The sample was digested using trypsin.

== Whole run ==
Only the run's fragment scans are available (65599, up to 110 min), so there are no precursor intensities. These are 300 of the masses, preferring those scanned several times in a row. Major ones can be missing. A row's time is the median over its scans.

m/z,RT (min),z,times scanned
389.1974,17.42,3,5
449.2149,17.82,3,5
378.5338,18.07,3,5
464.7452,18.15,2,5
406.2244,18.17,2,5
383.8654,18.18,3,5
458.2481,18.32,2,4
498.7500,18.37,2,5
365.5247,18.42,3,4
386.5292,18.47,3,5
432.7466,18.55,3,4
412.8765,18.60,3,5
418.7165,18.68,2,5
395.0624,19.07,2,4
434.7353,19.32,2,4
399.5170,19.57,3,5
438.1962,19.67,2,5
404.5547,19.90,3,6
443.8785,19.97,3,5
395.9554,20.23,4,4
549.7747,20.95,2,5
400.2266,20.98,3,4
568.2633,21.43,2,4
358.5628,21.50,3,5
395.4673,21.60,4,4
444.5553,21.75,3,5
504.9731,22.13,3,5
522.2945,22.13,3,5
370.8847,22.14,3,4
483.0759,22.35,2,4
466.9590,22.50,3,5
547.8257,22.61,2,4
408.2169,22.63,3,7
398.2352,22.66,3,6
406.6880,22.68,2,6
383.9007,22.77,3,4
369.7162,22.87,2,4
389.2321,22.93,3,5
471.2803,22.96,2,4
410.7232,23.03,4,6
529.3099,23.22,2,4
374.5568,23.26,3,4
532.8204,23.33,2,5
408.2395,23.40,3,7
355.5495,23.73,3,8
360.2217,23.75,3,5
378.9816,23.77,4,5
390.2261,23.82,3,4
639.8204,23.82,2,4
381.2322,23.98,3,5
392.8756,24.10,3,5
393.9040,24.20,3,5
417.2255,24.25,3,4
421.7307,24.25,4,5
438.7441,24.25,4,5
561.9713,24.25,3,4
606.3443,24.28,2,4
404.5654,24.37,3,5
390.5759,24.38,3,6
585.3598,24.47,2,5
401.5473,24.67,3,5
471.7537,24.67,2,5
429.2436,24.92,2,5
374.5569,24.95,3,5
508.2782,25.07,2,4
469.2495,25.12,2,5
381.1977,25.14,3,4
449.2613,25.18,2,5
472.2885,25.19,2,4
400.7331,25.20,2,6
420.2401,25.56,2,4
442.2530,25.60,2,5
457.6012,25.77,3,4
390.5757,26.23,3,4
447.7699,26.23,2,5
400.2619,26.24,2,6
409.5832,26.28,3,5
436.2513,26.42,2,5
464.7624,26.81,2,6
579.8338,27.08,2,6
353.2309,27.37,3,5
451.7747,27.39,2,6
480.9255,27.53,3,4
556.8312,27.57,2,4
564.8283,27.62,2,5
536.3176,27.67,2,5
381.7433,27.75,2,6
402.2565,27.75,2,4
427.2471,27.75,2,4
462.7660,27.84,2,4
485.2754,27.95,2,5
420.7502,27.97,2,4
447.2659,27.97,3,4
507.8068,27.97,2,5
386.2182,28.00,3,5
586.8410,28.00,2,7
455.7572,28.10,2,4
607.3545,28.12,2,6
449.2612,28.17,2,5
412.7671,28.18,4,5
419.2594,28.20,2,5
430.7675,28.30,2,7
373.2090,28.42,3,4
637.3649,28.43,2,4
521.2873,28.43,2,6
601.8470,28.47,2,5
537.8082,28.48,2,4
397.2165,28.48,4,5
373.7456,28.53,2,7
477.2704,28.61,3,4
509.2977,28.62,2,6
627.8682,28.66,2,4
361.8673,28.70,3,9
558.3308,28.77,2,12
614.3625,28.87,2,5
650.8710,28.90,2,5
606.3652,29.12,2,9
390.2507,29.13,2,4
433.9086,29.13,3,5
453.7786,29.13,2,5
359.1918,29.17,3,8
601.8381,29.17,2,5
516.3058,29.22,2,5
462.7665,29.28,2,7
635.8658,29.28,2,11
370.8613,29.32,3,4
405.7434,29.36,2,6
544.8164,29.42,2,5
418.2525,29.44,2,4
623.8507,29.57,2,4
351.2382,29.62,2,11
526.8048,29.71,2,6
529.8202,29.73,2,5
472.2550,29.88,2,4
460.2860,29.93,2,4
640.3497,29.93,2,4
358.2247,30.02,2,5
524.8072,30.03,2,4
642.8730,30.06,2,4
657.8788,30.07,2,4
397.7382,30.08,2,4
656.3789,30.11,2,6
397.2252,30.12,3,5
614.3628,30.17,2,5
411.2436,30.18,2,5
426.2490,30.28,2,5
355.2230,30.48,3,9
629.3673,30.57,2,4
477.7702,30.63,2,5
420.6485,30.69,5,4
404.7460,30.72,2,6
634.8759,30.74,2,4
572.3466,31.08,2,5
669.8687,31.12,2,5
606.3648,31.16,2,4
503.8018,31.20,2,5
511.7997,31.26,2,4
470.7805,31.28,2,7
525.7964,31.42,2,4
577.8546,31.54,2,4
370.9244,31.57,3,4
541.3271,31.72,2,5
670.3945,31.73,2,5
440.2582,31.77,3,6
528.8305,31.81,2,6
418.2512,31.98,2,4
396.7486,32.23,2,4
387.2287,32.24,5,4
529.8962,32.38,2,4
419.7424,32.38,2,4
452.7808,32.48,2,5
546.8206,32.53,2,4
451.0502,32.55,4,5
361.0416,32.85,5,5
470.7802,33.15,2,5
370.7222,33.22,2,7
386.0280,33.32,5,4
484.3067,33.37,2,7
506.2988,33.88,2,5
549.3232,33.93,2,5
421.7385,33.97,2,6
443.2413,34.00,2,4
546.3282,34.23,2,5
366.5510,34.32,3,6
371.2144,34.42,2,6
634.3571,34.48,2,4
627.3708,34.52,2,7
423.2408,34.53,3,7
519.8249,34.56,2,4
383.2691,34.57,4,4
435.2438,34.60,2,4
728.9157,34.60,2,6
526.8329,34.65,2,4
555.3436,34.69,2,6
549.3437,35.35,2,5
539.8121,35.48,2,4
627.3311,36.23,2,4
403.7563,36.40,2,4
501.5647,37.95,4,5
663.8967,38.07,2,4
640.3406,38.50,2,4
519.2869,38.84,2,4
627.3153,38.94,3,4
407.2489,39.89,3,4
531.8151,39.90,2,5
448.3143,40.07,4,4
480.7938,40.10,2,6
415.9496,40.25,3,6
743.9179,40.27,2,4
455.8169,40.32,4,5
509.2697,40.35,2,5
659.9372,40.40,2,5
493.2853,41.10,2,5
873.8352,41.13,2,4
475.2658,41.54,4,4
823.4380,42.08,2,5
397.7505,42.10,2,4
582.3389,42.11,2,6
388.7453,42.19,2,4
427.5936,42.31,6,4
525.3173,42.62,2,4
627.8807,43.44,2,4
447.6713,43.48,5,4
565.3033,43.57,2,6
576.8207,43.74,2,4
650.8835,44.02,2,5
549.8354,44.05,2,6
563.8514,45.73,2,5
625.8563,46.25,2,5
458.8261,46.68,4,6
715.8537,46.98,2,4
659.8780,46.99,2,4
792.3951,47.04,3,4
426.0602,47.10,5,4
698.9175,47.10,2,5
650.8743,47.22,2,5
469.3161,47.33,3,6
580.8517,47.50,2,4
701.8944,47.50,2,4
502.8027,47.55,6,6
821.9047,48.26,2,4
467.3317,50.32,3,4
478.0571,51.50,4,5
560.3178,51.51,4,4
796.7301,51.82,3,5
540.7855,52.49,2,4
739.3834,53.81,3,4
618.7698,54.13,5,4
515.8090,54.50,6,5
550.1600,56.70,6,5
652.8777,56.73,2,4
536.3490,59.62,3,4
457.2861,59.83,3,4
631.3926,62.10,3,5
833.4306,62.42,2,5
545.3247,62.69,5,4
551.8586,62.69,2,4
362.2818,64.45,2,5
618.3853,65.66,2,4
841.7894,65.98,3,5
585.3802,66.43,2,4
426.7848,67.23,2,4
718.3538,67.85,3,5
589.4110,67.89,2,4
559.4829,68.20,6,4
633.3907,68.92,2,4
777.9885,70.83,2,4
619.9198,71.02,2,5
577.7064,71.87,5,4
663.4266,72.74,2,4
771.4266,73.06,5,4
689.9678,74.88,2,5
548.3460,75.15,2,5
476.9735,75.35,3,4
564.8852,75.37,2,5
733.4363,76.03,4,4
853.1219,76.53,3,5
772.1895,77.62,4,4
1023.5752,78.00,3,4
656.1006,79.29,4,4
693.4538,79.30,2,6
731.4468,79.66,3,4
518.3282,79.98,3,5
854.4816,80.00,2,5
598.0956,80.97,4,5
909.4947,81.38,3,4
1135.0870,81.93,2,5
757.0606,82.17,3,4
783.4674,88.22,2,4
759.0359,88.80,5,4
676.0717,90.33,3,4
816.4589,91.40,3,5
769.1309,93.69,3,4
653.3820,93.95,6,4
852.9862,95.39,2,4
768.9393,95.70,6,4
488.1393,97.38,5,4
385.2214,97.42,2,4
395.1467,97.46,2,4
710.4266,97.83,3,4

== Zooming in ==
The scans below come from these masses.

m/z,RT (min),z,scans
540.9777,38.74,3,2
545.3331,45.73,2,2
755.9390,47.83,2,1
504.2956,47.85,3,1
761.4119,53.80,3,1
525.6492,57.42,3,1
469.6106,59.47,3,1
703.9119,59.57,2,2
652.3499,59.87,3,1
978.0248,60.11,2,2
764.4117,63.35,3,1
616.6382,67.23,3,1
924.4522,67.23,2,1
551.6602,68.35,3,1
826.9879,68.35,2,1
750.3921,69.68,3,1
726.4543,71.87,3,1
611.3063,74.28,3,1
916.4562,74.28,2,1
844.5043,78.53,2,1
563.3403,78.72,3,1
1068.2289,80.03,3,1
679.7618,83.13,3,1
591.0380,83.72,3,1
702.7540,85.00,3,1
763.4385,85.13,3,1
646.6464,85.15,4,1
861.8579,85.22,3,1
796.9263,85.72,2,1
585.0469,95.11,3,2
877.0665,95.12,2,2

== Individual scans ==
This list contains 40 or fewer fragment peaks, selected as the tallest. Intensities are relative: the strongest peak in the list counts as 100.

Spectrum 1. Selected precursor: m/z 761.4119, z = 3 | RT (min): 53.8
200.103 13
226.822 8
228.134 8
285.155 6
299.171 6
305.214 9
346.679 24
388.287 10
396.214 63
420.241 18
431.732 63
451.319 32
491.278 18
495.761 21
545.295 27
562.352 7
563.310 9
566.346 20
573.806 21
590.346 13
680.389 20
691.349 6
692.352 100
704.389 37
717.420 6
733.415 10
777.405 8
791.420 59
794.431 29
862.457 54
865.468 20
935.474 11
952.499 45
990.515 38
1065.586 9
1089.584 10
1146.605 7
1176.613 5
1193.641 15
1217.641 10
Possible identities: {"[TMTpro]-GSNEVAQVGAISANNDK[TMTpro]": "99%"}
Annotation:
200.103 13 int(AQ)
226.822 8 none
228.134 8 int(QV)
285.155 6 int(QVG)
299.171 6 int(VAQ)
305.214 9 intact tag
346.679 24 none
388.287 10 none
396.214 63 none
420.241 18 none
431.732 63 none
451.319 32 y1
491.278 18 none
495.761 21 none
545.295 27 b3-H2O
562.352 7 none
563.310 9 b3
566.346 20 y2
573.806 21 none
590.346 13 none
680.389 20 y3
691.349 6 none
692.352 100 b4
704.389 37 none
717.420 6 none
733.415 10 none
777.405 8 y4-NH3
791.420 59 b5
794.431 29 y4
862.457 54 b6
865.468 20 y5
935.474 11 y6-NH3
952.499 45 y6
990.515 38 b7
1065.586 9 y7
1089.584 10 b8
1146.605 7 b9
1176.613 5 y9-NH3
1193.641 15 y9
1217.641 10 b10

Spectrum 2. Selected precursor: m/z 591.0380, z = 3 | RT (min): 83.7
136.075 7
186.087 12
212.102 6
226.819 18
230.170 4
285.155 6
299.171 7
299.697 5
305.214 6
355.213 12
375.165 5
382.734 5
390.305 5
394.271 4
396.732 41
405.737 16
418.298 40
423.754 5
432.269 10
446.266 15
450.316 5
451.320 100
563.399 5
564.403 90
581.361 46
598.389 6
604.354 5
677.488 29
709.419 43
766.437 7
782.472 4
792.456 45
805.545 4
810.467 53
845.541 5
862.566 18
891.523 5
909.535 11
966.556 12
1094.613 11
Possible identities: {"[TMTpro]-LYQTVGQLIK[TMTpro]": "99%"}
Annotation:
136.075 7 imm Y
186.087 12 int(GQ)
212.102 6 none
226.819 18 none
230.170 4 none
285.155 6 int(VGQ)
299.171 7 int(GQL)
299.697 5 none
305.214 6 intact tag
355.213 12 none
375.165 5 none
382.734 5 none
390.305 5 a1
394.271 4 none
396.732 41 none
405.737 16 none
418.298 40 b1
423.754 5 none
432.269 10 none
446.266 15 none
450.316 5 none
451.320 100 y1
563.399 5 none
564.403 90 y2
581.361 46 b2
598.389 6 none
604.354 5 none
677.488 29 y3
709.419 43 b3
766.437 7 none
782.472 4 a4
792.456 45 b4-H2O
805.545 4 y4
810.467 53 b4
845.541 5 y5-NH3
862.566 18 y5
891.523 5 b5-H2O
909.535 11 b5
966.556 12 b6
1094.613 11 b7

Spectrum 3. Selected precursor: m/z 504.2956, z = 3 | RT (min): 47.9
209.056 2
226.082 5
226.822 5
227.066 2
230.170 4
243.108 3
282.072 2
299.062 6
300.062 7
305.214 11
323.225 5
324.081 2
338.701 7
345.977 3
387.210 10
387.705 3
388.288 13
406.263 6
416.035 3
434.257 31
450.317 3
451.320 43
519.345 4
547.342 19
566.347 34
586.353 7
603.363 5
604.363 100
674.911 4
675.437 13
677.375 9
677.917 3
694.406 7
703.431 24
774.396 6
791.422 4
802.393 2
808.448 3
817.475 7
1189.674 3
Possible identities: {"[TMTpro]-ELGVNQDK[TMTpro]": "99%"}
Annotation:
209.056 2 none
226.082 5 none
226.822 5 none
227.066 2 none
230.170 4 none
243.108 3 int(NQ)
282.072 2 none
299.062 6 none
300.062 7 none
305.214 11 intact tag
323.225 5 none
324.081 2 none
338.701 7 y3-H2O(2+)
345.977 3 none
387.210 10 none
387.705 3 none
388.288 13 none
406.263 6 a1
416.035 3 none
434.257 31 b1
450.317 3 none
451.320 43 y1
519.345 4 a2
547.342 19 b2
566.347 34 y2
586.353 7 b3-H2O
603.363 5 none
604.363 100 b3
674.911 4 none
675.437 13 a4
677.375 9 y3-NH3
677.917 3 none
694.406 7 y3
703.431 24 b4
774.396 6 none
791.422 4 y4-NH3
802.393 2 none
808.448 3 y4
817.475 7 b5
1189.674 3 none

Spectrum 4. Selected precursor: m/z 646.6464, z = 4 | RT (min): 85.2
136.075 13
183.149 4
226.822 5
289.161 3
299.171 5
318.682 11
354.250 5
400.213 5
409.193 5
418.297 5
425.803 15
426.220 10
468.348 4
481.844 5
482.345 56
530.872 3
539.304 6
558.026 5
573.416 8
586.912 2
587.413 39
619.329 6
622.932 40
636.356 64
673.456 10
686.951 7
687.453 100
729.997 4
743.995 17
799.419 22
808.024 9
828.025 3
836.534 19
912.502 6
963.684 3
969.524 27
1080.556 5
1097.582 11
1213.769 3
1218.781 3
Possible identities: {"[TMTpro]-IK[TMTpro]LPLAEIQGLYPIHNR": "99%"}
Annotation:
136.075 13 imm Y
183.149 4 none
226.822 5 none
289.161 3 y2
299.171 5 int(IQG)
318.682 11 y5(2+)
354.250 5 none
400.213 5 y6(2+)
409.193 5 y3-NH3
418.297 5 b1
425.803 15 b2(2+)
426.220 10 y3
468.348 4 none
481.844 5 none
482.345 56 b3(2+)
530.872 3 b4(2+)
539.304 6 y4
558.026 5 none
573.416 8 none
586.912 2 none
587.413 39 b5(2+)
619.329 6 y5-NH3
622.932 40 b6(2+)
636.356 64 y5
673.456 10 none
686.951 7 none
687.453 100 b7(2+)
729.997 4 none
743.995 17 b8(2+)
799.419 22 y6
808.024 9 b9(2+)
828.025 3 b10-NH3(2+)
836.534 19 b10(2+)
912.502 6 y7
963.684 3 b3
969.524 27 y8
1080.556 5 y9-NH3
1097.582 11 y9
1213.769 3 none
1218.781 3 none

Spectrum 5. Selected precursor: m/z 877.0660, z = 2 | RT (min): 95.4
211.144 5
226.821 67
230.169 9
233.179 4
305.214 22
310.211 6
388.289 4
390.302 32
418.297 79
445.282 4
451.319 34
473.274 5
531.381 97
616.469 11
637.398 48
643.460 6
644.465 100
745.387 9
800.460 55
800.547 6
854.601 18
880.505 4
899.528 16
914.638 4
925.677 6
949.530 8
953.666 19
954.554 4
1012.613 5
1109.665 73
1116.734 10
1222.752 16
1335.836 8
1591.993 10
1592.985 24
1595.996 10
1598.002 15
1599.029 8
Possible identities: {"[TMTpro]-ILLPLVYWK[TMTpro]": "50%", "[TMTpro]-ILIPLVYWK[TMTpro]": "30%", "[TMTpro]-LLLPLVYWK[TMTpro]": "15%"}
I/L variants: identical fragment masses.
Annotation under the best match:
211.144 5 int(LP)
226.821 67 none
230.169 9 none
233.179 4 none
305.214 22 intact tag
310.211 6 int(PLV)
388.289 4 none
390.302 32 a1
418.297 79 b1
445.282 4 none
451.319 34 y1
473.274 5 int(PLVY)
531.381 97 b2
616.469 11 a3
637.398 48 y2
643.460 6 none
644.465 100 b3
745.387 9 none
800.460 55 y3
800.547 6 none
854.601 18 b5
880.505 4 none
899.528 16 y4
914.638 4 none
925.677 6 a6
949.530 8 none
953.666 19 b6
954.554 4 none
1012.613 5 y5
1109.665 73 y6
1116.734 10 b7
1222.752 16 y7
1335.836 8 y8
1591.993 10 none
1592.985 24 none
1595.996 10 none
1598.002 15 none
1599.029 8 none

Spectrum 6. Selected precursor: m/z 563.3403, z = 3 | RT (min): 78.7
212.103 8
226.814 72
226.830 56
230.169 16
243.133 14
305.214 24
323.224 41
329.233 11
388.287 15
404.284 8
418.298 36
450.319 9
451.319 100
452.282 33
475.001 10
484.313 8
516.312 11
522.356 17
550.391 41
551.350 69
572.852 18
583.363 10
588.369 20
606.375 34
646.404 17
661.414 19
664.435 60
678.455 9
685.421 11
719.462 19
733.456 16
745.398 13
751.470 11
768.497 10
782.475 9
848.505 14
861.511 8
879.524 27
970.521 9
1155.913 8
Possible identities: {"[TMTpro]-FVLSQMQVK[TMTpro]": "99%"}
Annotation:
212.103 8 none
226.814 72 none
226.830 56 none
230.169 16 none
243.133 14 none
305.214 24 intact tag
323.224 41 none
329.233 11 none
388.287 15 none
404.284 8 none
418.298 36 none
450.319 9 none
451.319 100 y1
452.282 33 b1
475.001 10 none
484.313 8 none
516.312 11 none
522.356 17 none
550.391 41 y2
551.350 69 b2
572.852 18 none
583.363 10 none
588.369 20 none
606.375 34 none
646.404 17 none
661.414 19 y3-NH3
664.435 60 b3
678.455 9 none
685.421 11 none
719.462 19 none
733.456 16 b4-H2O
745.398 13 none
751.470 11 b4
768.497 10 none
782.475 9 none
848.505 14 none
861.511 8 b5-H2O
879.524 27 b5
970.521 9 none
1155.913 8 none

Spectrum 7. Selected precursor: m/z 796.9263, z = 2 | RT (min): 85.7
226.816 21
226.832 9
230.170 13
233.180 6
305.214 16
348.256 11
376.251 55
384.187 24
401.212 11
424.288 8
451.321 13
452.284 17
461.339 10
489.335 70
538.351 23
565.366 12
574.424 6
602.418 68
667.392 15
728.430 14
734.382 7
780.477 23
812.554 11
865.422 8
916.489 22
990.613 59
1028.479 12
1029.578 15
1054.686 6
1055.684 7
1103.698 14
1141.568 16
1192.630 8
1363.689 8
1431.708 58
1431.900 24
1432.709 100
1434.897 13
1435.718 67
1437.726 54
Possible identities: {"[TMTpro]-FLYMGLYPER": "99%"}
Annotation:
226.816 21 none
226.832 9 none
230.170 13 none
233.180 6 none
305.214 16 intact tag
348.256 11 none
376.251 55 none
384.187 24 y3-NH3
401.212 11 y3
424.288 8 a1
451.321 13 none
452.284 17 b1
461.339 10 none
489.335 70 none
538.351 23 none
565.366 12 b2
574.424 6 none
602.418 68 none
667.392 15 none
728.430 14 b3
734.382 7 y6
780.477 23 none
812.554 11 none
865.422 8 y7
916.489 22 b5
990.613 59 none
1028.479 12 y8
1029.578 15 b6
1054.686 6 none
1055.684 7 none
1103.698 14 none
1141.568 16 y9
1192.630 8 b7
1363.689 8 none
1431.708 58 none
1431.900 24 none
1432.709 100 none
1434.897 13 none
1435.718 67 none
1437.726 54 none
Looks chimeric with: [TMTpro]-AILPILESK[TMTpro], charge 2, m/z 796.52; its peaks: y1 451.32, b2 489.34, y2 538.35, b3 602.42, y3 667.39, y4 780.48, b5 812.55, y6 990.61, b7 1054.69, y7 1103.70

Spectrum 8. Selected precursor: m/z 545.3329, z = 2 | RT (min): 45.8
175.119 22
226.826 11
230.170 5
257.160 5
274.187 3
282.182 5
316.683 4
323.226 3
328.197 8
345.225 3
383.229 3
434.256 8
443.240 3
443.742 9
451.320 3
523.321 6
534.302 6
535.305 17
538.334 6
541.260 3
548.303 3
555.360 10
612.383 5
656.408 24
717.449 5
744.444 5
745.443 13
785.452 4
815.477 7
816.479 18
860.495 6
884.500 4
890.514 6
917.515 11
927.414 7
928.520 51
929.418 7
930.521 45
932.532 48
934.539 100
Possible identities: {"[TMTpro]-ETPIAVR": "98%"}
Annotation:
175.119 22 y1
226.826 11 none
230.170 5 none
257.160 5 y2-NH3
274.187 3 y2
282.182 5 int(PIA)
316.683 4 none
323.226 3 none
328.197 8 y3-NH3
345.225 3 y3
383.229 3 int(TPIA)
434.256 8 b1
443.240 3 none
443.742 9 none
451.320 3 none
523.321 6 none
534.302 6 none
535.305 17 b2
538.334 6 y5-NH3
541.260 3 none
548.303 3 none
555.360 10 y5
612.383 5 none
656.408 24 y6
717.449 5 a4
744.444 5 none
745.443 13 b4
785.452 4 none
815.477 7 none
816.479 18 b5
860.495 6 none
884.500 4 none
890.514 6 none
917.515 11 none
927.414 7 none
928.520 51 none
929.418 7 none
930.521 45 none
932.532 48 none
934.539 100 none

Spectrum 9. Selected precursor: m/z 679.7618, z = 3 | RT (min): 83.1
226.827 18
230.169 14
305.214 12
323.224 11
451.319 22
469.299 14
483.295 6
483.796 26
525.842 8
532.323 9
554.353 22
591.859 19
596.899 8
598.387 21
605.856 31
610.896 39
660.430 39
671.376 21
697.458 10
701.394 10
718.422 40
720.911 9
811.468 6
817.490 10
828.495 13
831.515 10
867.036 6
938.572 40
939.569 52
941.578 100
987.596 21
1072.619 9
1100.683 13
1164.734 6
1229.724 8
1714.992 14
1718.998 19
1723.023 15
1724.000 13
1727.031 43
Possible identities: {"[TMTpro]-AK[TMTpro]ELGLVPLGYLR": "99%"}
Annotation:
226.827 18 none
230.169 14 none
305.214 12 intact tag
323.224 11 none
451.319 22 none
469.299 14 b3(2+)
483.295 6 none
483.796 26 none
525.842 8 b4(2+)
532.323 9 none
554.353 22 b5(2+)
591.859 19 none
596.899 8 none
598.387 21 none
605.856 31 none
610.896 39 b6(2+)
660.430 39 b7(2+)
671.376 21 none
697.458 10 none
701.394 10 y6-NH3
718.422 40 y6
720.911 9 none
811.468 6 none
817.490 10 y7
828.495 13 none
831.515 10 y12(2+)
867.036 6 none
938.572 40 none
939.569 52 none
941.578 100 none
987.596 21 y9
1072.619 9 none
1100.683 13 y10
1164.734 6 none
1229.724 8 y11
1714.992 14 none
1718.998 19 none
1723.023 15 none
1724.000 13 none
1727.031 43 none

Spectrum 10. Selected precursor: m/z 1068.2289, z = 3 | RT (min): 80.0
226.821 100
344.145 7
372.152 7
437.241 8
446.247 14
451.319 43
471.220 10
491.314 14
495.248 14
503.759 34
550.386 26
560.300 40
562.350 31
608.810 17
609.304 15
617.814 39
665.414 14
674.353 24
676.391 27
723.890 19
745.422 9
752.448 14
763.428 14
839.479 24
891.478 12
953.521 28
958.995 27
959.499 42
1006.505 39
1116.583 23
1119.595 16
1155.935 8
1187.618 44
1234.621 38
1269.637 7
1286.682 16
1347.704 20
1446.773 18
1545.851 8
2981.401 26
Possible identities: {"[TMTpro]-SVANSQDIDLVVDANAVAYNSSDVK[TMTpro]": "99%"}
Annotation:
226.821 100 none
344.145 7 int(DID)
372.152 7 int(DANA)
437.241 8 none
446.247 14 none
451.319 43 y1
471.220 10 none
491.314 14 b2
495.248 14 none
503.759 34 none
550.386 26 y2
560.300 40 none
562.350 31 b3
608.810 17 none
609.304 15 none
617.814 39 none
665.414 14 y3
674.353 24 none
676.391 27 b4
723.890 19 none
745.422 9 b5-H2O
752.448 14 y4
763.428 14 b5
839.479 24 y5
891.478 12 b6
953.521 28 y6
958.995 27 none
959.499 42 none
1006.505 39 b7
1116.583 23 y7
1119.595 16 b8
1155.935 8 none
1187.618 44 y8
1234.621 38 b9
1269.637 7 none
1286.682 16 y9
1347.704 20 b10
1446.773 18 b11
1545.851 8 b12
2981.401 26 none

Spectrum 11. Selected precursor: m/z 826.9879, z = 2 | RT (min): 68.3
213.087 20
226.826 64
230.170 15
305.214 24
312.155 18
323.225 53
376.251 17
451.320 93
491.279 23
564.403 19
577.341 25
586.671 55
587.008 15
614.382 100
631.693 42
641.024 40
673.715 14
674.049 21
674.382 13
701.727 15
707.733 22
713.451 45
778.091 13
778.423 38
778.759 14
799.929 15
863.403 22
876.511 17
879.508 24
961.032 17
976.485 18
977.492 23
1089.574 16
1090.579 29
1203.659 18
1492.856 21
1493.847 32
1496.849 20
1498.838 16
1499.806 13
Possible identities: {"[TMTpro]-ADQEDLLLK[TMTpro]": "99%"}
Annotation:
213.087 20 none
226.826 64 none
230.170 15 none
305.214 24 intact tag
312.155 18 none
323.225 53 none
376.251 17 b1
451.320 93 y1
491.279 23 b2
564.403 19 y2
577.341 25 none
586.671 55 none
587.008 15 none
614.382 100 none
631.693 42 none
641.024 40 none
673.715 14 none
674.049 21 none
674.382 13 none
701.727 15 none
707.733 22 none
713.451 45 none
778.091 13 none
778.423 38 none
778.759 14 none
799.929 15 none
863.403 22 b5
876.511 17 none
879.508 24 none
961.032 17 none
976.485 18 b6
977.492 23 none
1089.574 16 b7
1090.579 29 none
1203.659 18 none
1492.856 21 none
1493.847 32 none
1496.849 20 none
1498.838 16 none
1499.806 13 none

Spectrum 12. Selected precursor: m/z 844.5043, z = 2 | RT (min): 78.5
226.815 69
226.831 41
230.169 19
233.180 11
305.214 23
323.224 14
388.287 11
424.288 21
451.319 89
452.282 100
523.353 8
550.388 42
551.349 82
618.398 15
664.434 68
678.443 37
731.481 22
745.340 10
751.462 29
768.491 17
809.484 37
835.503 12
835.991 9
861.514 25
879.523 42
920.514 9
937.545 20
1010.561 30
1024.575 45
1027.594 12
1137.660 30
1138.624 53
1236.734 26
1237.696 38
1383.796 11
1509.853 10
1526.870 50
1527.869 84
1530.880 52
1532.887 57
The same neutral mass as scan 6, at another charge and at about the same time. The peaks in common include scan 6's b1, b2, b3, b4, b5, y1 and y2.
Possible identities: {"[TMTpro]-FVLSQMQVK[TMTpro]": "99%"}
Annotation:
226.815 69 none
226.831 41 none
230.169 19 none
233.180 11 none
305.214 23 intact tag
323.224 14 none
388.287 11 none
424.288 21 a1
451.319 89 y1
452.282 100 b1
523.353 8 a2
550.388 42 y2
551.349 82 b2
618.398 15 none
664.434 68 b3
678.443 37 y3
731.481 22 none
745.340 10 none
751.462 29 b4
768.491 17 none
809.484 37 y4
835.503 12 precursor-H2O(2+)
835.991 9 precursor-NH3(2+)
861.514 25 b5-H2O
879.523 42 b5
920.514 9 y5-NH3
937.545 20 y5
1010.561 30 b6
1024.575 45 y6
1027.594 12 none
1137.660 30 y7
1138.624 53 b7
1236.734 26 y8
1237.696 38 b8
1383.796 11 none
1509.853 10 none
1526.870 50 none
1527.869 84 none
1530.880 52 none
1532.887 57 none

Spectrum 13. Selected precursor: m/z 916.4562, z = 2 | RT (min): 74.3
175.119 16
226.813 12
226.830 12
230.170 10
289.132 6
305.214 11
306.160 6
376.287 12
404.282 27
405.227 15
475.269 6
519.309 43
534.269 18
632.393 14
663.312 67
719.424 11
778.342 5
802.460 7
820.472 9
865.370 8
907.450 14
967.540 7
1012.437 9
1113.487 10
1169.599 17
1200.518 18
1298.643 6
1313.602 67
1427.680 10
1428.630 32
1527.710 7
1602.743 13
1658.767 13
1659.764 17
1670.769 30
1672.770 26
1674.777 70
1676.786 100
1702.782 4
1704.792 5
Possible identities: {"[TMTpro]-VDLSTFSDEEVMR": "99%"}
Annotation:
175.119 16 y1
226.813 12 none
226.830 12 none
230.170 10 none
289.132 6 y2-NH3
305.214 11 intact tag
306.160 6 y2
376.287 12 a1
404.282 27 b1
405.227 15 y3
475.269 6 none
519.309 43 b2
534.269 18 y4
632.393 14 b3
663.312 67 y5
719.424 11 b4
778.342 5 y6
802.460 7 b5-H2O
820.472 9 b5
865.370 8 y7
907.450 14 precursor-H2O(2+)
967.540 7 b6
1012.437 9 y8
1113.487 10 y9
1169.599 17 b8
1200.518 18 y10
1298.643 6 b9
1313.602 67 y11
1427.680 10 b10
1428.630 32 y12
1527.710 7 none
1602.743 13 none
1658.767 13 none
1659.764 17 none
1670.769 30 none
1672.770 26 none
1674.777 70 none
1676.786 100 none
1702.782 4 none
1704.792 5 none

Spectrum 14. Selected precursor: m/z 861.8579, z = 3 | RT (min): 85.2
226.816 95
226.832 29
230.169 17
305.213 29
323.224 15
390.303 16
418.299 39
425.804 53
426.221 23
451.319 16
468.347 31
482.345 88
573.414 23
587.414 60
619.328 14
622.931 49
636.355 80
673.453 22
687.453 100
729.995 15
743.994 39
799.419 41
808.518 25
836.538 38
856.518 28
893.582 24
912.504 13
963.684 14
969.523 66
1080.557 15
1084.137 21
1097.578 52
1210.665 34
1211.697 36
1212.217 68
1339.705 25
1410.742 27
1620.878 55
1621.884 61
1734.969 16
The same neutral mass as scan 4, in a different charge state and at about the same time. Shared peaks include scan 4's b8(2+), b10(2+), y3, y5, y6, y7, y8 and y9.
Possible identities: {"[TMTpro]-IK[TMTpro]LPLAEIQGLYPIHNR": "99%"}
Annotation:
226.816 95 none
226.832 29 none
230.169 17 none
305.213 29 intact tag
323.224 15 none
390.303 16 a1
418.299 39 b1
425.804 53 b2(2+)
426.221 23 y3
451.319 16 none
468.347 31 none
482.345 88 b3(2+)
573.414 23 none
587.414 60 b5(2+)
619.328 14 y5-NH3
622.931 49 b6(2+)
636.355 80 y5
673.453 22 none
687.453 100 b7(2+)
729.995 15 none
743.994 39 b8(2+)
799.419 41 y6
808.518 25 none
836.538 38 b10(2+)
856.518 28 none
893.582 24 none
912.504 13 y7
963.684 14 b3
969.523 66 y8
1080.557 15 y9-NH3
1084.137 21 none
1097.578 52 y9
1210.665 34 y10
1211.697 36 none
1212.217 68 none
1339.705 25 y11
1410.742 27 y12
1620.878 55 y14
1621.884 61 y14 13C
1734.969 16 none

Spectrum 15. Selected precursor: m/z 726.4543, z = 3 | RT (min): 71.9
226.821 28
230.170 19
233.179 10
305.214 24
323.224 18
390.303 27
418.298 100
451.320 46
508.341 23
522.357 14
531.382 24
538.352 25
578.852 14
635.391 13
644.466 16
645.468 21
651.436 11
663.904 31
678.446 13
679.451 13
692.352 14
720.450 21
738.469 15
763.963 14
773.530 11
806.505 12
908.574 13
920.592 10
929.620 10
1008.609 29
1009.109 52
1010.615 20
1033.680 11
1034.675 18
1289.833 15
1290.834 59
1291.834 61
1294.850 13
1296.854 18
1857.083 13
Possible identities: {"[TMTpro]-K[TMTpro]FGGTGLGLSISK[TMTpro]": "99%"}
Annotation:
226.821 28 none
230.170 19 none
233.179 10 none
305.214 24 intact tag
323.224 18 none
390.303 27 none
418.298 100 none
451.320 46 y1
508.341 23 none
522.357 14 none
531.382 24 none
538.352 25 y2
578.852 14 b6(2+)
635.391 13 b7(2+)
644.466 16 none
645.468 21 none
651.436 11 y3
663.904 31 b8(2+)
678.446 13 none
679.451 13 none
692.352 14 none
720.450 21 b9(2+)
738.469 15 y4
763.963 14 b10(2+)
773.530 11 none
806.505 12 none
908.574 13 y6
920.592 10 none
929.620 10 none
1008.609 29 none
1009.109 52 none
1010.615 20 none
1033.680 11 none
1034.675 18 none
1289.833 15 none
1290.834 59 none
1291.834 61 none
1294.850 13 none
1296.854 18 none
1857.083 13 none

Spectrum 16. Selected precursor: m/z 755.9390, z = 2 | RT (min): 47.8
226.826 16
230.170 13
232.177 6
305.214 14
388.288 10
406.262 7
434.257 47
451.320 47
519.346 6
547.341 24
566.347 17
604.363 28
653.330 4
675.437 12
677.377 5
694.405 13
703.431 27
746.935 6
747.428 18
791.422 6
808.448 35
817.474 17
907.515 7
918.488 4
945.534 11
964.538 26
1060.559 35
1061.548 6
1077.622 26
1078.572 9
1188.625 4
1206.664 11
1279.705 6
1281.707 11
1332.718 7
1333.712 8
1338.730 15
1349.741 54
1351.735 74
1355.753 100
The same neutral mass as scan 3, at another charge and at about the same time. Shared peaks include scan 3's b2, b3, b4, b5, y1, y2, y3 and y4.
Possible identities: {"[TMTpro]-ELGVNQDK[TMTpro]": "99%"}
Annotation:
226.826 16 none
230.170 13 none
232.177 6 none
305.214 14 intact tag
388.288 10 none
406.262 7 a1
434.257 47 b1
451.320 47 y1
519.346 6 a2
547.341 24 b2
566.347 17 y2
604.363 28 b3
653.330 4 none
675.437 12 a4
677.377 5 y3-NH3
694.405 13 y3
703.431 27 b4
746.935 6 precursor-H2O(2+)
747.428 18 precursor-NH3(2+)
791.422 6 y4-NH3
808.448 35 y4
817.474 17 b5
907.515 7 y5
918.488 4 none
945.534 11 b6
964.538 26 y6
1060.559 35 b7
1061.548 6 none
1077.622 26 y7
1078.572 9 none
1188.625 4 none
1206.664 11 none
1279.705 6 none
1281.707 11 none
1332.718 7 none
1333.712 8 none
1338.730 15 none
1349.741 54 none
1351.735 74 none
1355.753 100 none

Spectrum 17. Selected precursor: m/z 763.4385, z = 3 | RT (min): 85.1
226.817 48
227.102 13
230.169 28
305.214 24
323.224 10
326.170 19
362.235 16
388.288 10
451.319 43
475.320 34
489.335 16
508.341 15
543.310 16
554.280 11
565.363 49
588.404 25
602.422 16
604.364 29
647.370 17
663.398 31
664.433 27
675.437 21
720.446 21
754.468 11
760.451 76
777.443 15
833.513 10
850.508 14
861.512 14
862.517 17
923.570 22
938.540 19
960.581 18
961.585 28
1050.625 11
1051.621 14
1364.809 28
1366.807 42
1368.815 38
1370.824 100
Possible identities: {"[TMTpro]-AGDVIPEVVEVVNPDK[TMTpro]": "90%"}
Annotation:
226.817 48 none
227.102 13 none
230.169 28 none
305.214 24 intact tag
323.224 10 none
326.170 19 none
362.235 16 none
388.288 10 none
451.319 43 y1
475.320 34 none
489.335 16 none
508.341 15 none
543.310 16 none
554.280 11 none
565.363 49 none
588.404 25 none
602.422 16 none
604.364 29 none
647.370 17 b4
663.398 31 y3
664.433 27 none
675.437 21 none
720.446 21 none
754.468 11 none
760.451 76 b5
777.443 15 y4
833.513 10 none
850.508 14 none
861.512 14 none
862.517 17 none
923.570 22 none
938.540 19 none
960.581 18 none
961.585 28 none
1050.625 11 none
1051.621 14 none
1364.809 28 none
1366.807 42 none
1368.815 38 none
1370.824 100 none
Looks chimeric with: [TMTpro]-GILSWVGGK[TMTpro], charge 2, m/z 762.97; its peaks: b2 475.32, y2 508.34, y3 565.36, b3 588.40, y4 664.43, b4 675.44, y5 850.51, b5 861.51, b6 960.58, y7 1050.63

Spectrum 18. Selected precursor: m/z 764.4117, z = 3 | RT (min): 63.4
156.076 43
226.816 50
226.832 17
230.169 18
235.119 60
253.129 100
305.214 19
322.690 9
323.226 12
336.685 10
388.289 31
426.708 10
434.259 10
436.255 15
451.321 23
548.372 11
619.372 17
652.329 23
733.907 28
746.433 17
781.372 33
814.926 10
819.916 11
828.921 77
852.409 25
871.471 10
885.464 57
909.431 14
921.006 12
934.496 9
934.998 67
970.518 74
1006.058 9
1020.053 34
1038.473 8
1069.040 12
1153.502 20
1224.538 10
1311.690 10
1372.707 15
Possible identities: {"[TMTpro]-MTDEAGEDAK[TMTpro]LVAVPH": "99%"}
Annotation:
156.076 43 y1
226.816 50 none
226.832 17 none
230.169 18 none
235.119 60 y2-H2O
253.129 100 y2
305.214 19 intact tag
322.690 9 none
323.226 12 none
336.685 10 none
388.289 31 none
426.708 10 none
434.259 10 none
436.255 15 b1
451.321 23 none
548.372 11 none
619.372 17 int(DAK[TMTpro])
652.329 23 b3
733.907 28 none
746.433 17 none
781.372 33 b4
814.926 10 none
819.916 11 b10-H2O(2+)
828.921 77 b10(2+)
852.409 25 b5
871.471 10 none
885.464 57 b11(2+)
909.431 14 b6
921.006 12 none
934.496 9 none
934.998 67 b12(2+)
970.518 74 b13(2+)
1006.058 9 none
1020.053 34 b14(2+)
1038.473 8 b7
1069.040 12 none
1153.502 20 b8
1224.538 10 b9
1311.690 10 none
1372.707 15 none

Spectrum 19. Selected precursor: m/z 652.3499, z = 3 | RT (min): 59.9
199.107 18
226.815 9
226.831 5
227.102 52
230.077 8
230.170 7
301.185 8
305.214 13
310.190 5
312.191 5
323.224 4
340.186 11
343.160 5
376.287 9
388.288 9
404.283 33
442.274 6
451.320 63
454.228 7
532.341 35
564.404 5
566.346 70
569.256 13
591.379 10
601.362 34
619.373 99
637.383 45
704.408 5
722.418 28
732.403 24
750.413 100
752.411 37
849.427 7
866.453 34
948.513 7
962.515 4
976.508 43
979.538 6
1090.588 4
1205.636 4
Possible identities: {"[TMTpro]-VQSMPEINDADK[TMTpro]": "99%"}
Annotation:
199.107 18 int(PE-CO)
226.815 9 none
226.831 5 none
227.102 52 int(PE)
230.077 8 int(ND)
230.170 7 none
301.185 8 none
305.214 13 intact tag
310.190 5 y3-H2O(2+)
312.191 5 none
323.224 4 none
340.186 11 int(PEI)
343.160 5 int(IND)
376.287 9 a1
388.288 9 none
404.283 33 b1
442.274 6 none
451.320 63 y1
454.228 7 int(PEIN)
532.341 35 b2
564.404 5 none
566.346 70 y2
569.256 13 int(PEIND)
591.379 10 a3
601.362 34 b3-H2O
619.373 99 b3
637.383 45 y3
704.408 5 none
722.418 28 a4
732.403 24 b4-H2O
750.413 100 b4
752.411 37 y4
849.427 7 y5-NH3
866.453 34 y5
948.513 7 a6
962.515 4 y6-NH3
976.508 43 b6
979.538 6 y6
1090.588 4 none
1205.636 4 y8

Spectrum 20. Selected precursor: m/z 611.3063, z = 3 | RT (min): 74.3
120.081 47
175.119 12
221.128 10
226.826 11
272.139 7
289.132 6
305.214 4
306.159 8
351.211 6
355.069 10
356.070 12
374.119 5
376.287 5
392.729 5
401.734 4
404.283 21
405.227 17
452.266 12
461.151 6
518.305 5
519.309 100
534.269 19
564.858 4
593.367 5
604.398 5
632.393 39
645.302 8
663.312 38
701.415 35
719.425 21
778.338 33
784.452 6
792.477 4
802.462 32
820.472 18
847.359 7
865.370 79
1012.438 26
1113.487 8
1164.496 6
The same neutral mass as scan 13, in a different charge state and at about the same time. Recurring here: that scan's y2, y3, y4, y5, y6, y7, y8 and y9.
Possible identities: {"[TMTpro]-VDLSTFSDEEVMR": "99%"}
Annotation:
120.081 47 imm F
175.119 12 y1
221.128 10 none
226.826 11 none
272.139 7 none
289.132 6 y2-NH3
305.214 4 intact tag
306.159 8 y2
351.211 6 none
355.069 10 none
356.070 12 none
374.119 5 int(DEE)
376.287 5 a1
392.729 5 none
401.734 4 none
404.283 21 b1
405.227 17 y3
452.266 12 none
461.151 6 int(SDEE)
518.305 5 none
519.309 100 b2
534.269 19 y4
564.858 4 none
593.367 5 none
604.398 5 a3
632.393 39 b3
645.302 8 y5-H2O
663.312 38 y5
701.415 35 b4-H2O
719.425 21 b4
778.338 33 y6
784.452 6 none
792.477 4 a5
802.462 32 b5-H2O
820.472 18 b5
847.359 7 y7-H2O
865.370 79 y7
1012.438 26 y8
1113.487 8 y9
1164.496 6 none

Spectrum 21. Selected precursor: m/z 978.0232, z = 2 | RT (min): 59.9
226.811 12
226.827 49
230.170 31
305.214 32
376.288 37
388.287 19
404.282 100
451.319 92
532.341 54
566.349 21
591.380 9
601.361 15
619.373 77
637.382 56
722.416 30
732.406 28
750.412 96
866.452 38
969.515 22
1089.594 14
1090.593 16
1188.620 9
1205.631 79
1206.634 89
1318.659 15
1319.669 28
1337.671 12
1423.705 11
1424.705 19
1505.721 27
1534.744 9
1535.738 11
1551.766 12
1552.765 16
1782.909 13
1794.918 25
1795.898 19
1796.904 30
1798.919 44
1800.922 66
The same neutral mass as scan 19, in a different charge state and at about the same time. Shared peaks include that scan's b2, b3, b4, y1, y2, y3, y5 and y8.
Possible identities: {"[TMTpro]-VQSMPEINDADK[TMTpro]": "99%"}
Annotation:
226.811 12 none
226.827 49 none
230.170 31 none
305.214 32 intact tag
376.288 37 a1
388.287 19 none
404.282 100 b1
451.319 92 y1
532.341 54 b2
566.349 21 y2
591.380 9 a3
601.361 15 b3-H2O
619.373 77 b3
637.382 56 y3
722.416 30 a4
732.406 28 b4-H2O
750.412 96 b4
866.452 38 y5
969.515 22 precursor-NH3(2+)
1089.594 14 b7
1090.593 16 b7 13C
1188.620 9 none
1205.631 79 y8
1206.634 89 y8 13C
1318.659 15 b9
1319.669 28 none
1337.671 12 none
1423.705 11 y10
1424.705 19 y10 13C
1505.721 27 none
1534.744 9 y11-NH3
1535.738 11 y11-NH3 13C
1551.766 12 y11
1552.765 16 y11 13C
1782.909 13 none
1794.918 25 none
1795.898 19 none
1796.904 30 none
1798.919 44 none
1800.922 66 none

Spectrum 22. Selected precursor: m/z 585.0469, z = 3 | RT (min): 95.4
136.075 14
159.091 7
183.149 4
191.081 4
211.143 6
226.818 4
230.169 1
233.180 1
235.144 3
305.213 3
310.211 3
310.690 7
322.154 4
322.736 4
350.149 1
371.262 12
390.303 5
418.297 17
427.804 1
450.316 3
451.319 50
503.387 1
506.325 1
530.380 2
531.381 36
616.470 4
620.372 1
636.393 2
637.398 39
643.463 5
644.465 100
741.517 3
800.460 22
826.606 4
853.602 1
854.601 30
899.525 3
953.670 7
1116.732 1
Possible identities: {"[TMTpro]-ILLPLVYWK[TMTpro]": "50%", "[TMTpro]-ILIPLVYWK[TMTpro]": "30%", "[TMTpro]-LLLPLVYWK[TMTpro]": "15%"}
I/L variants: identical fragment masses.
Annotation under the best match:
136.075 14 imm Y
159.091 7 imm W
183.149 4 int(LP-CO)
191.081 4 none
211.143 6 int(LP)
226.818 4 none
230.169 1 none
233.180 1 none
235.144 3 none
305.213 3 intact tag
310.211 3 int(PLV)
310.690 7 y2-NH3(2+)
322.154 4 int(YW-CO)
322.736 4 none
350.149 1 int(YW)
371.262 12 none
390.303 5 a1
418.297 17 b1
427.804 1 none
450.316 3 none
451.319 50 y1
503.387 1 a2
506.325 1 none
530.380 2 none
531.381 36 b2
616.470 4 a3
620.372 1 y2-NH3
636.393 2 none
637.398 39 y2
643.463 5 none
644.465 100 b3
741.517 3 b4
800.460 22 y3
826.606 4 a5
853.602 1 none
854.601 30 b5
899.525 3 y4
953.670 7 b6
1116.732 1 b7

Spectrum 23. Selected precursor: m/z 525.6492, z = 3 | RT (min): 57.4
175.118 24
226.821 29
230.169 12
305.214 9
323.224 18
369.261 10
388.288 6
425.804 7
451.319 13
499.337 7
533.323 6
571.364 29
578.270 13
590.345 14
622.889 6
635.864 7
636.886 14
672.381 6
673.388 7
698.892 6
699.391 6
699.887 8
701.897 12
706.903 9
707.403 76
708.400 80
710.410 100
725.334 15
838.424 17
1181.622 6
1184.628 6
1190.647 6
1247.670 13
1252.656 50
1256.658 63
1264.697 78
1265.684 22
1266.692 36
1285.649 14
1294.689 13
Possible identities: {"[TMTpro]-K[TMTpro]LFSGMQR": "99%"}
Annotation:
175.118 24 y1
226.821 29 none
230.169 12 none
305.214 9 intact tag
323.224 18 none
369.261 10 b1(2+)
388.288 6 none
425.804 7 b2(2+)
451.319 13 none
499.337 7 b3(2+)
533.323 6 none
571.364 29 b5(2+)
578.270 13 y5
590.345 14 none
622.889 6 none
635.864 7 none
636.886 14 b6(2+)
672.381 6 none
673.388 7 none
698.892 6 none
699.391 6 none
699.887 8 none
701.897 12 none
706.903 9 none
707.403 76 none
708.400 80 none
710.410 100 none
725.334 15 y6
838.424 17 y7
1181.622 6 none
1184.628 6 none
1190.647 6 none
1247.670 13 none
1252.656 50 none
1256.658 63 none
1264.697 78 none
1265.684 22 none
1266.692 36 none
1285.649 14 none
1294.689 13 none

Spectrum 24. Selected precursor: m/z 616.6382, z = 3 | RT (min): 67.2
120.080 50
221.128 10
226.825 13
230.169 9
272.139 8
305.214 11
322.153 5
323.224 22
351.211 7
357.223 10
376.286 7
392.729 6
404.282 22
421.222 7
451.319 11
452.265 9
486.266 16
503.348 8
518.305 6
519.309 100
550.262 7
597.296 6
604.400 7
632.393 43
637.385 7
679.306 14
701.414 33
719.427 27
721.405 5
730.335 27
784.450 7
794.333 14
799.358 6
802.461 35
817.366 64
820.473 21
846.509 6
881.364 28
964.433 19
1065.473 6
Compared with scan 13, this peptide measures about 15.99 Da heavier. Recurring here: that scan's b1, b2, b3, b4 and b5. Shifted by that mass: that scan's y2 to 322.15, y3 to 421.22, y4 to 550.26, y5 to 679.31, y6 to 794.33.
Possible identities: {"[TMTpro]-VDLSTFSDEEVM[Oxidation]R": "99%"}
Annotation:
120.080 50 imm F
221.128 10 none
226.825 13 none
230.169 9 none
272.139 8 none
305.214 11 intact tag
322.153 5 y2
323.224 22 none
351.211 7 none
357.223 10 y3-CH4SO
376.286 7 a1
392.729 6 none
404.282 22 b1
421.222 7 y3
451.319 11 none
452.265 9 none
486.266 16 y4-CH4SO
503.348 8 none
518.305 6 none
519.309 100 b2
550.262 7 y4
597.296 6 none
604.400 7 a3
632.393 43 b3
637.385 7 none
679.306 14 y5
701.414 33 b4-H2O
719.427 27 b4
721.405 5 none
730.335 27 y6-CH4SO
784.450 7 none
794.333 14 y6
799.358 6 none
802.461 35 b5-H2O
817.366 64 y7-CH4SO
820.473 21 b5
846.509 6 none
881.364 28 y7
964.433 19 y8-CH4SO
1065.473 6 none

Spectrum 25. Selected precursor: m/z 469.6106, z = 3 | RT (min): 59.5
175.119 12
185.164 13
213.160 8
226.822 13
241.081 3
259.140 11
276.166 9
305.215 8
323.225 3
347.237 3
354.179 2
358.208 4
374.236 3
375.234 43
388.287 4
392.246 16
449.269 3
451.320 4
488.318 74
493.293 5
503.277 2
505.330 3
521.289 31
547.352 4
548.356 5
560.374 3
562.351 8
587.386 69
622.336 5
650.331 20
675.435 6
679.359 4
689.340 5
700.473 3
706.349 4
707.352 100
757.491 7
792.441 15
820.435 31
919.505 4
Possible identities: {"[TMTpro]-SEEGIVLVTR": "99%"}
Annotation:
175.119 12 y1
185.164 13 int(IV-CO)
213.160 8 int(IV)
226.822 13 none
241.081 3 none
259.140 11 y2-NH3
276.166 9 y2
305.215 8 intact tag
323.225 3 none
347.237 3 none
354.179 2 none
358.208 4 y3-NH3
374.236 3 none
375.234 43 y3
388.287 4 none
392.246 16 b1
449.269 3 none
451.320 4 none
488.318 74 y4
493.293 5 a2
503.277 2 b2-H2O
505.330 3 none
521.289 31 b2
547.352 4 none
548.356 5 none
560.374 3 none
562.351 8 none
587.386 69 y5
622.336 5 a3
650.331 20 b3
675.435 6 none
679.359 4 a4
689.340 5 b4-H2O
700.473 3 y6
706.349 4 none
707.352 100 b4
757.491 7 y7
792.441 15 a5
820.435 31 b5
919.505 4 b6

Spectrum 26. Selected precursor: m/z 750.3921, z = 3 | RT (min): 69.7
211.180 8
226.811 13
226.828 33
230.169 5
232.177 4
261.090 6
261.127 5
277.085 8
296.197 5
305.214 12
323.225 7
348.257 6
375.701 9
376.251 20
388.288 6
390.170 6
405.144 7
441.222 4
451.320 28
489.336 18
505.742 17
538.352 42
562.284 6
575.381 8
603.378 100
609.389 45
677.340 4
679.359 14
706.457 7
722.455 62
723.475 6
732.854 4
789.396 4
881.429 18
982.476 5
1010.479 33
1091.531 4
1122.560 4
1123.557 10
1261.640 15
Possible identities: {"[TMTpro]-STGEAMELM[Oxidation]EQLASK[TMTpro]": "99%"}
Annotation:
211.180 8 none
226.811 13 none
226.828 33 none
230.169 5 none
232.177 4 none
261.090 6 none
261.127 5 none
277.085 8 none
296.197 5 none
305.214 12 intact tag
323.225 7 none
348.257 6 none
375.701 9 none
376.251 20 none
388.288 6 none
390.170 6 int(ELM[Oxidation])
405.144 7 int(M[Oxidation]EQ)
441.222 4 none
451.320 28 y1
489.336 18 none
505.742 17 none
538.352 42 y2
562.284 6 none
575.381 8 none
603.378 100 none
609.389 45 y3
677.340 4 none
679.359 14 b4
706.457 7 none
722.455 62 none
723.475 6 none
732.854 4 none
789.396 4 none
881.429 18 b6
982.476 5 none
1010.479 33 b7
1091.531 4 none
1122.560 4 none
1123.557 10 b8
1261.640 15 none

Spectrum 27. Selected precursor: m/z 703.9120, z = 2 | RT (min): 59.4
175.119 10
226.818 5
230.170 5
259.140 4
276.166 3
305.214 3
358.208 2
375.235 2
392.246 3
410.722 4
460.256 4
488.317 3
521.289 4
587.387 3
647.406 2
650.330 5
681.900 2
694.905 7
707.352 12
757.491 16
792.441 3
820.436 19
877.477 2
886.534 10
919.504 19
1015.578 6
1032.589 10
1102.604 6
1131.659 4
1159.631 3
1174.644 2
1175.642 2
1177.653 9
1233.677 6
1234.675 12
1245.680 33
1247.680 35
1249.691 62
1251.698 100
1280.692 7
Same neutral mass as scan 25, in a different charge state and at about the same time. Shared peaks include scan 25's b5, b6, y1, y2, y3, y4, y5 and y7.
Possible identities: {"[TMTpro]-SEEGIVLVTR": "99%"}
Annotation:
175.119 10 y1
226.818 5 none
230.170 5 none
259.140 4 y2-NH3
276.166 3 y2
305.214 3 intact tag
358.208 2 y3-NH3
375.235 2 y3
392.246 3 b1
410.722 4 none
460.256 4 none
488.317 3 y4
521.289 4 b2
587.387 3 y5
647.406 2 none
650.330 5 b3
681.900 2 none
694.905 7 precursor-H2O(2+)
707.352 12 b4
757.491 16 y7
792.441 3 a5
820.436 19 b5
877.477 2 none
886.534 10 y8
919.504 19 b6
1015.578 6 y9
1032.589 10 b7
1102.604 6 none
1131.659 4 b8
1159.631 3 none
1174.644 2 none
1175.642 2 none
1177.653 9 none
1233.677 6 none
1234.675 12 none
1245.680 33 none
1247.680 35 none
1249.691 62 none
1251.698 100 none
1280.692 7 none

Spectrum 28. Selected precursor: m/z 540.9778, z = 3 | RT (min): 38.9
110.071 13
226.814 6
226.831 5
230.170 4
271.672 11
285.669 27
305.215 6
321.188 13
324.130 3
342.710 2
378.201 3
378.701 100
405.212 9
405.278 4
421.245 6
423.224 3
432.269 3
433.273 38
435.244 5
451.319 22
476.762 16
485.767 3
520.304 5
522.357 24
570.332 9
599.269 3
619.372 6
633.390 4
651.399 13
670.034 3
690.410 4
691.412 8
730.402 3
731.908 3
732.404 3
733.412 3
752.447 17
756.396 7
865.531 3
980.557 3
Possible identities: {"[TMTpro]-QHADLTEAK[TMTpro]": "99%"}
Annotation:
110.071 13 imm H
226.814 6 none
226.831 5 none
230.170 4 none
271.672 11 none
285.669 27 b2(2+)
305.215 6 intact tag
321.188 13 b3(2+)
324.130 3 int(HAD)
342.710 2 none
378.201 3 none
378.701 100 b4(2+)
405.212 9 none
405.278 4 a1
421.245 6 none
423.224 3 none
432.269 3 none
433.273 38 b1
435.244 5 b5(2+)
451.319 22 y1
476.762 16 b6-H2O(2+)
485.767 3 b6(2+)
520.304 5 none
522.357 24 y2
570.332 9 b2
599.269 3 none
619.372 6 none
633.390 4 y3-H2O
651.399 13 y3
670.034 3 none
690.410 4 none
691.412 8 none
730.402 3 none
731.908 3 none
732.404 3 none
733.412 3 none
752.447 17 y4
756.396 7 b4
865.531 3 y5
980.557 3 y6

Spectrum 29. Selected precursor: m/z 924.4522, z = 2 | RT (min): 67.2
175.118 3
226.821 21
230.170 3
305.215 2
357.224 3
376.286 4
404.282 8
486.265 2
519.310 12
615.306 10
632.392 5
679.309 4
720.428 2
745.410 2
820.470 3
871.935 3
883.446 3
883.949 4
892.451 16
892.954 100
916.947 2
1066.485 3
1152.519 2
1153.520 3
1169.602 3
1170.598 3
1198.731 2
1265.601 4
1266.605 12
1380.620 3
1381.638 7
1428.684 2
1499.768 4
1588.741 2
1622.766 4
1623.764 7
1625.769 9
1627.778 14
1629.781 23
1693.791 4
The same neutral mass as scan 24, at another charge and at about the same time. Shared peaks include scan 24's b1, b2, b3, b5 and y5.
Possible identities: {"[TMTpro]-VDLSTFSDEEVM[Oxidation]R": "90%"}
Annotation:
175.118 3 y1
226.821 21 none
230.170 3 none
305.215 2 intact tag
357.224 3 y3-CH4SO
376.286 4 a1
404.282 8 b1
486.265 2 y4-CH4SO
519.310 12 b2
615.306 10 y5-CH4SO
632.392 5 b3
679.309 4 y5
720.428 2 none
745.410 2 none
820.470 3 b5
871.935 3 none
883.446 3 none
883.949 4 none
892.451 16 precursor-CH4SO(2+)
892.954 100 none
916.947 2 none
1066.485 3 none
1152.519 2 y10-CH4SO
1153.520 3 none
1169.602 3 b8
1170.598 3 b8 13C
1198.731 2 none
1265.601 4 y11-CH4SO
1266.605 12 none
1380.620 3 y12-CH4SO
1381.638 7 none
1428.684 2 none
1499.768 4 none
1588.741 2 none
1622.766 4 none
1623.764 7 none
1625.769 9 none
1627.778 14 none
1629.781 23 none
1693.791 4 none

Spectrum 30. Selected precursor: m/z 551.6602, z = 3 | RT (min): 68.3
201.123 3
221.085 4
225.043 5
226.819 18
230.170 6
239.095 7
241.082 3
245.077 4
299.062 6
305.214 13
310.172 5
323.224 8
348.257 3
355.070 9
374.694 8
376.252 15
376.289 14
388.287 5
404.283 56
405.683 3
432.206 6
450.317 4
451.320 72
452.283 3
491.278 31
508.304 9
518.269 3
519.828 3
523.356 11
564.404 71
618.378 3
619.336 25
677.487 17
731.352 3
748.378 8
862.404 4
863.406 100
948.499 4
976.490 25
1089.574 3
Same neutral mass as scan 11, at another charge and at about the same time. Shared peaks include that scan's b1, b2, b5, b6, b7, y1 and y2.
Possible identities: {"[TMTpro]-ADQEDLLLK[TMTpro]": "99%"}
Annotation:
201.123 3 none
221.085 4 none
225.043 5 none
226.819 18 none
230.170 6 none
239.095 7 none
241.082 3 none
245.077 4 int(ED)
299.062 6 none
305.214 13 intact tag
310.172 5 none
323.224 8 none
348.257 3 a1
355.070 9 none
374.694 8 none
376.252 15 b1
376.289 14 none
388.287 5 none
404.283 56 none
405.683 3 none
432.206 6 none
450.317 4 none
451.320 72 y1
452.283 3 none
491.278 31 b2
508.304 9 none
518.269 3 none
519.828 3 none
523.356 11 none
564.404 71 y2
618.378 3 none
619.336 25 b3
677.487 17 y3
731.352 3 b4-NH3
748.378 8 b4
862.404 4 none
863.406 100 b5
948.499 4 a6
976.490 25 b6
1089.574 3 b7

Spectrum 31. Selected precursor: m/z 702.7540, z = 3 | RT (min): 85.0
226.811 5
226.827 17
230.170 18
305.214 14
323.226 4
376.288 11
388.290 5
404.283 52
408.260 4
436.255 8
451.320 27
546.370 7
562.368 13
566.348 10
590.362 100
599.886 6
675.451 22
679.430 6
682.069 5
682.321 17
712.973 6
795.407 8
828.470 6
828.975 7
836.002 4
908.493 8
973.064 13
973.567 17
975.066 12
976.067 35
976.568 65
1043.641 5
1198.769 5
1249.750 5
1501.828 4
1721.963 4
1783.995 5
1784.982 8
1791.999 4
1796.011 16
Possible identities: {"[TMTpro]-MMDLISK[TMTpro]IDK[TMTpro]": "99%"}
Annotation:
226.811 5 none
226.827 17 none
230.170 18 none
305.214 14 intact tag
323.226 4 none
376.288 11 none
388.290 5 none
404.283 52 none
408.260 4 a1
436.255 8 b1
451.320 27 y1
546.370 7 none
562.368 13 none
566.348 10 y2
590.362 100 none
599.886 6 y5(2+)
675.451 22 none
679.430 6 y3
682.069 5 none
682.321 17 b3
712.973 6 y7(2+)
795.407 8 b4
828.470 6 b9(2+)
828.975 7 b9(2+) 13C
836.002 4 y9(2+)
908.493 8 b5
973.064 13 none
973.567 17 none
975.066 12 none
976.067 35 none
976.568 65 none
1043.641 5 none
1198.769 5 y5
1249.750 5 none
1501.828 4 none
1721.963 4 none
1783.995 5 none
1784.982 8 none
1791.999 4 none
1796.011 16 none

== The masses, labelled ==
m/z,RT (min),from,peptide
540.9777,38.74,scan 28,[TMTpro]-QHADLTEAK[TMTpro]
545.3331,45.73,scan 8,[TMTpro]-ETPIAVR
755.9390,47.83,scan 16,[TMTpro]-ELGVNQDK[TMTpro]
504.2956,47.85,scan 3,[TMTpro]-ELGVNQDK[TMTpro]
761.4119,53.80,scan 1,[TMTpro]-GSNEVAQVGAISANNDK[TMTpro]
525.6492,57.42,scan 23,[TMTpro]-K[TMTpro]LFSGMQR
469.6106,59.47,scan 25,[TMTpro]-SEEGIVLVTR
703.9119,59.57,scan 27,[TMTpro]-SEEGIVLVTR
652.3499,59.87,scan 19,[TMTpro]-VQSMPEINDADK[TMTpro]
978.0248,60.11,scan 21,[TMTpro]-VQSMPEINDADK[TMTpro]
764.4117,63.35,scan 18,[TMTpro]-MTDEAGEDAK[TMTpro]LVAVPH
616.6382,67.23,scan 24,[TMTpro]-VDLSTFSDEEVM[Oxidation]R
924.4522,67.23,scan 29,[TMTpro]-VDLSTFSDEEVM[Oxidation]R
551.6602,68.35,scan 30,[TMTpro]-ADQEDLLLK[TMTpro]
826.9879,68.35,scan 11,[TMTpro]-ADQEDLLLK[TMTpro]
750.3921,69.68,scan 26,[TMTpro]-STGEAMELM[Oxidation]EQLASK[TMTpro]
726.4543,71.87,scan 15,[TMTpro]-K[TMTpro]FGGTGLGLSISK[TMTpro]
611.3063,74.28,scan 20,[TMTpro]-VDLSTFSDEEVMR
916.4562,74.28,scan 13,[TMTpro]-VDLSTFSDEEVMR
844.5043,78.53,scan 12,[TMTpro]-FVLSQMQVK[TMTpro]
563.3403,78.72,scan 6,[TMTpro]-FVLSQMQVK[TMTpro]
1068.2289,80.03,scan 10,[TMTpro]-SVANSQDIDLVVDANAVAYNSSDVK[TMTpro]
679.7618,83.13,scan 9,[TMTpro]-AK[TMTpro]ELGLVPLGYLR
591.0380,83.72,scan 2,[TMTpro]-LYQTVGQLIK[TMTpro]
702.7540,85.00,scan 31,[TMTpro]-MMDLISK[TMTpro]IDK[TMTpro]
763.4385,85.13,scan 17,[TMTpro]-AGDVIPEVVEVVNPDK[TMTpro]
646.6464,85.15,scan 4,[TMTpro]-IK[TMTpro]LPLAEIQGLYPIHNR
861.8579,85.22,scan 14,[TMTpro]-IK[TMTpro]LPLAEIQGLYPIHNR
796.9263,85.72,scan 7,[TMTpro]-FLYMGLYPER
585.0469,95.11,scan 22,[TMTpro]-ILLPLVYWK[TMTpro] (I or L uncertain)
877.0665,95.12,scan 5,[TMTpro]-ILLPLVYWK[TMTpro] (I or L uncertain)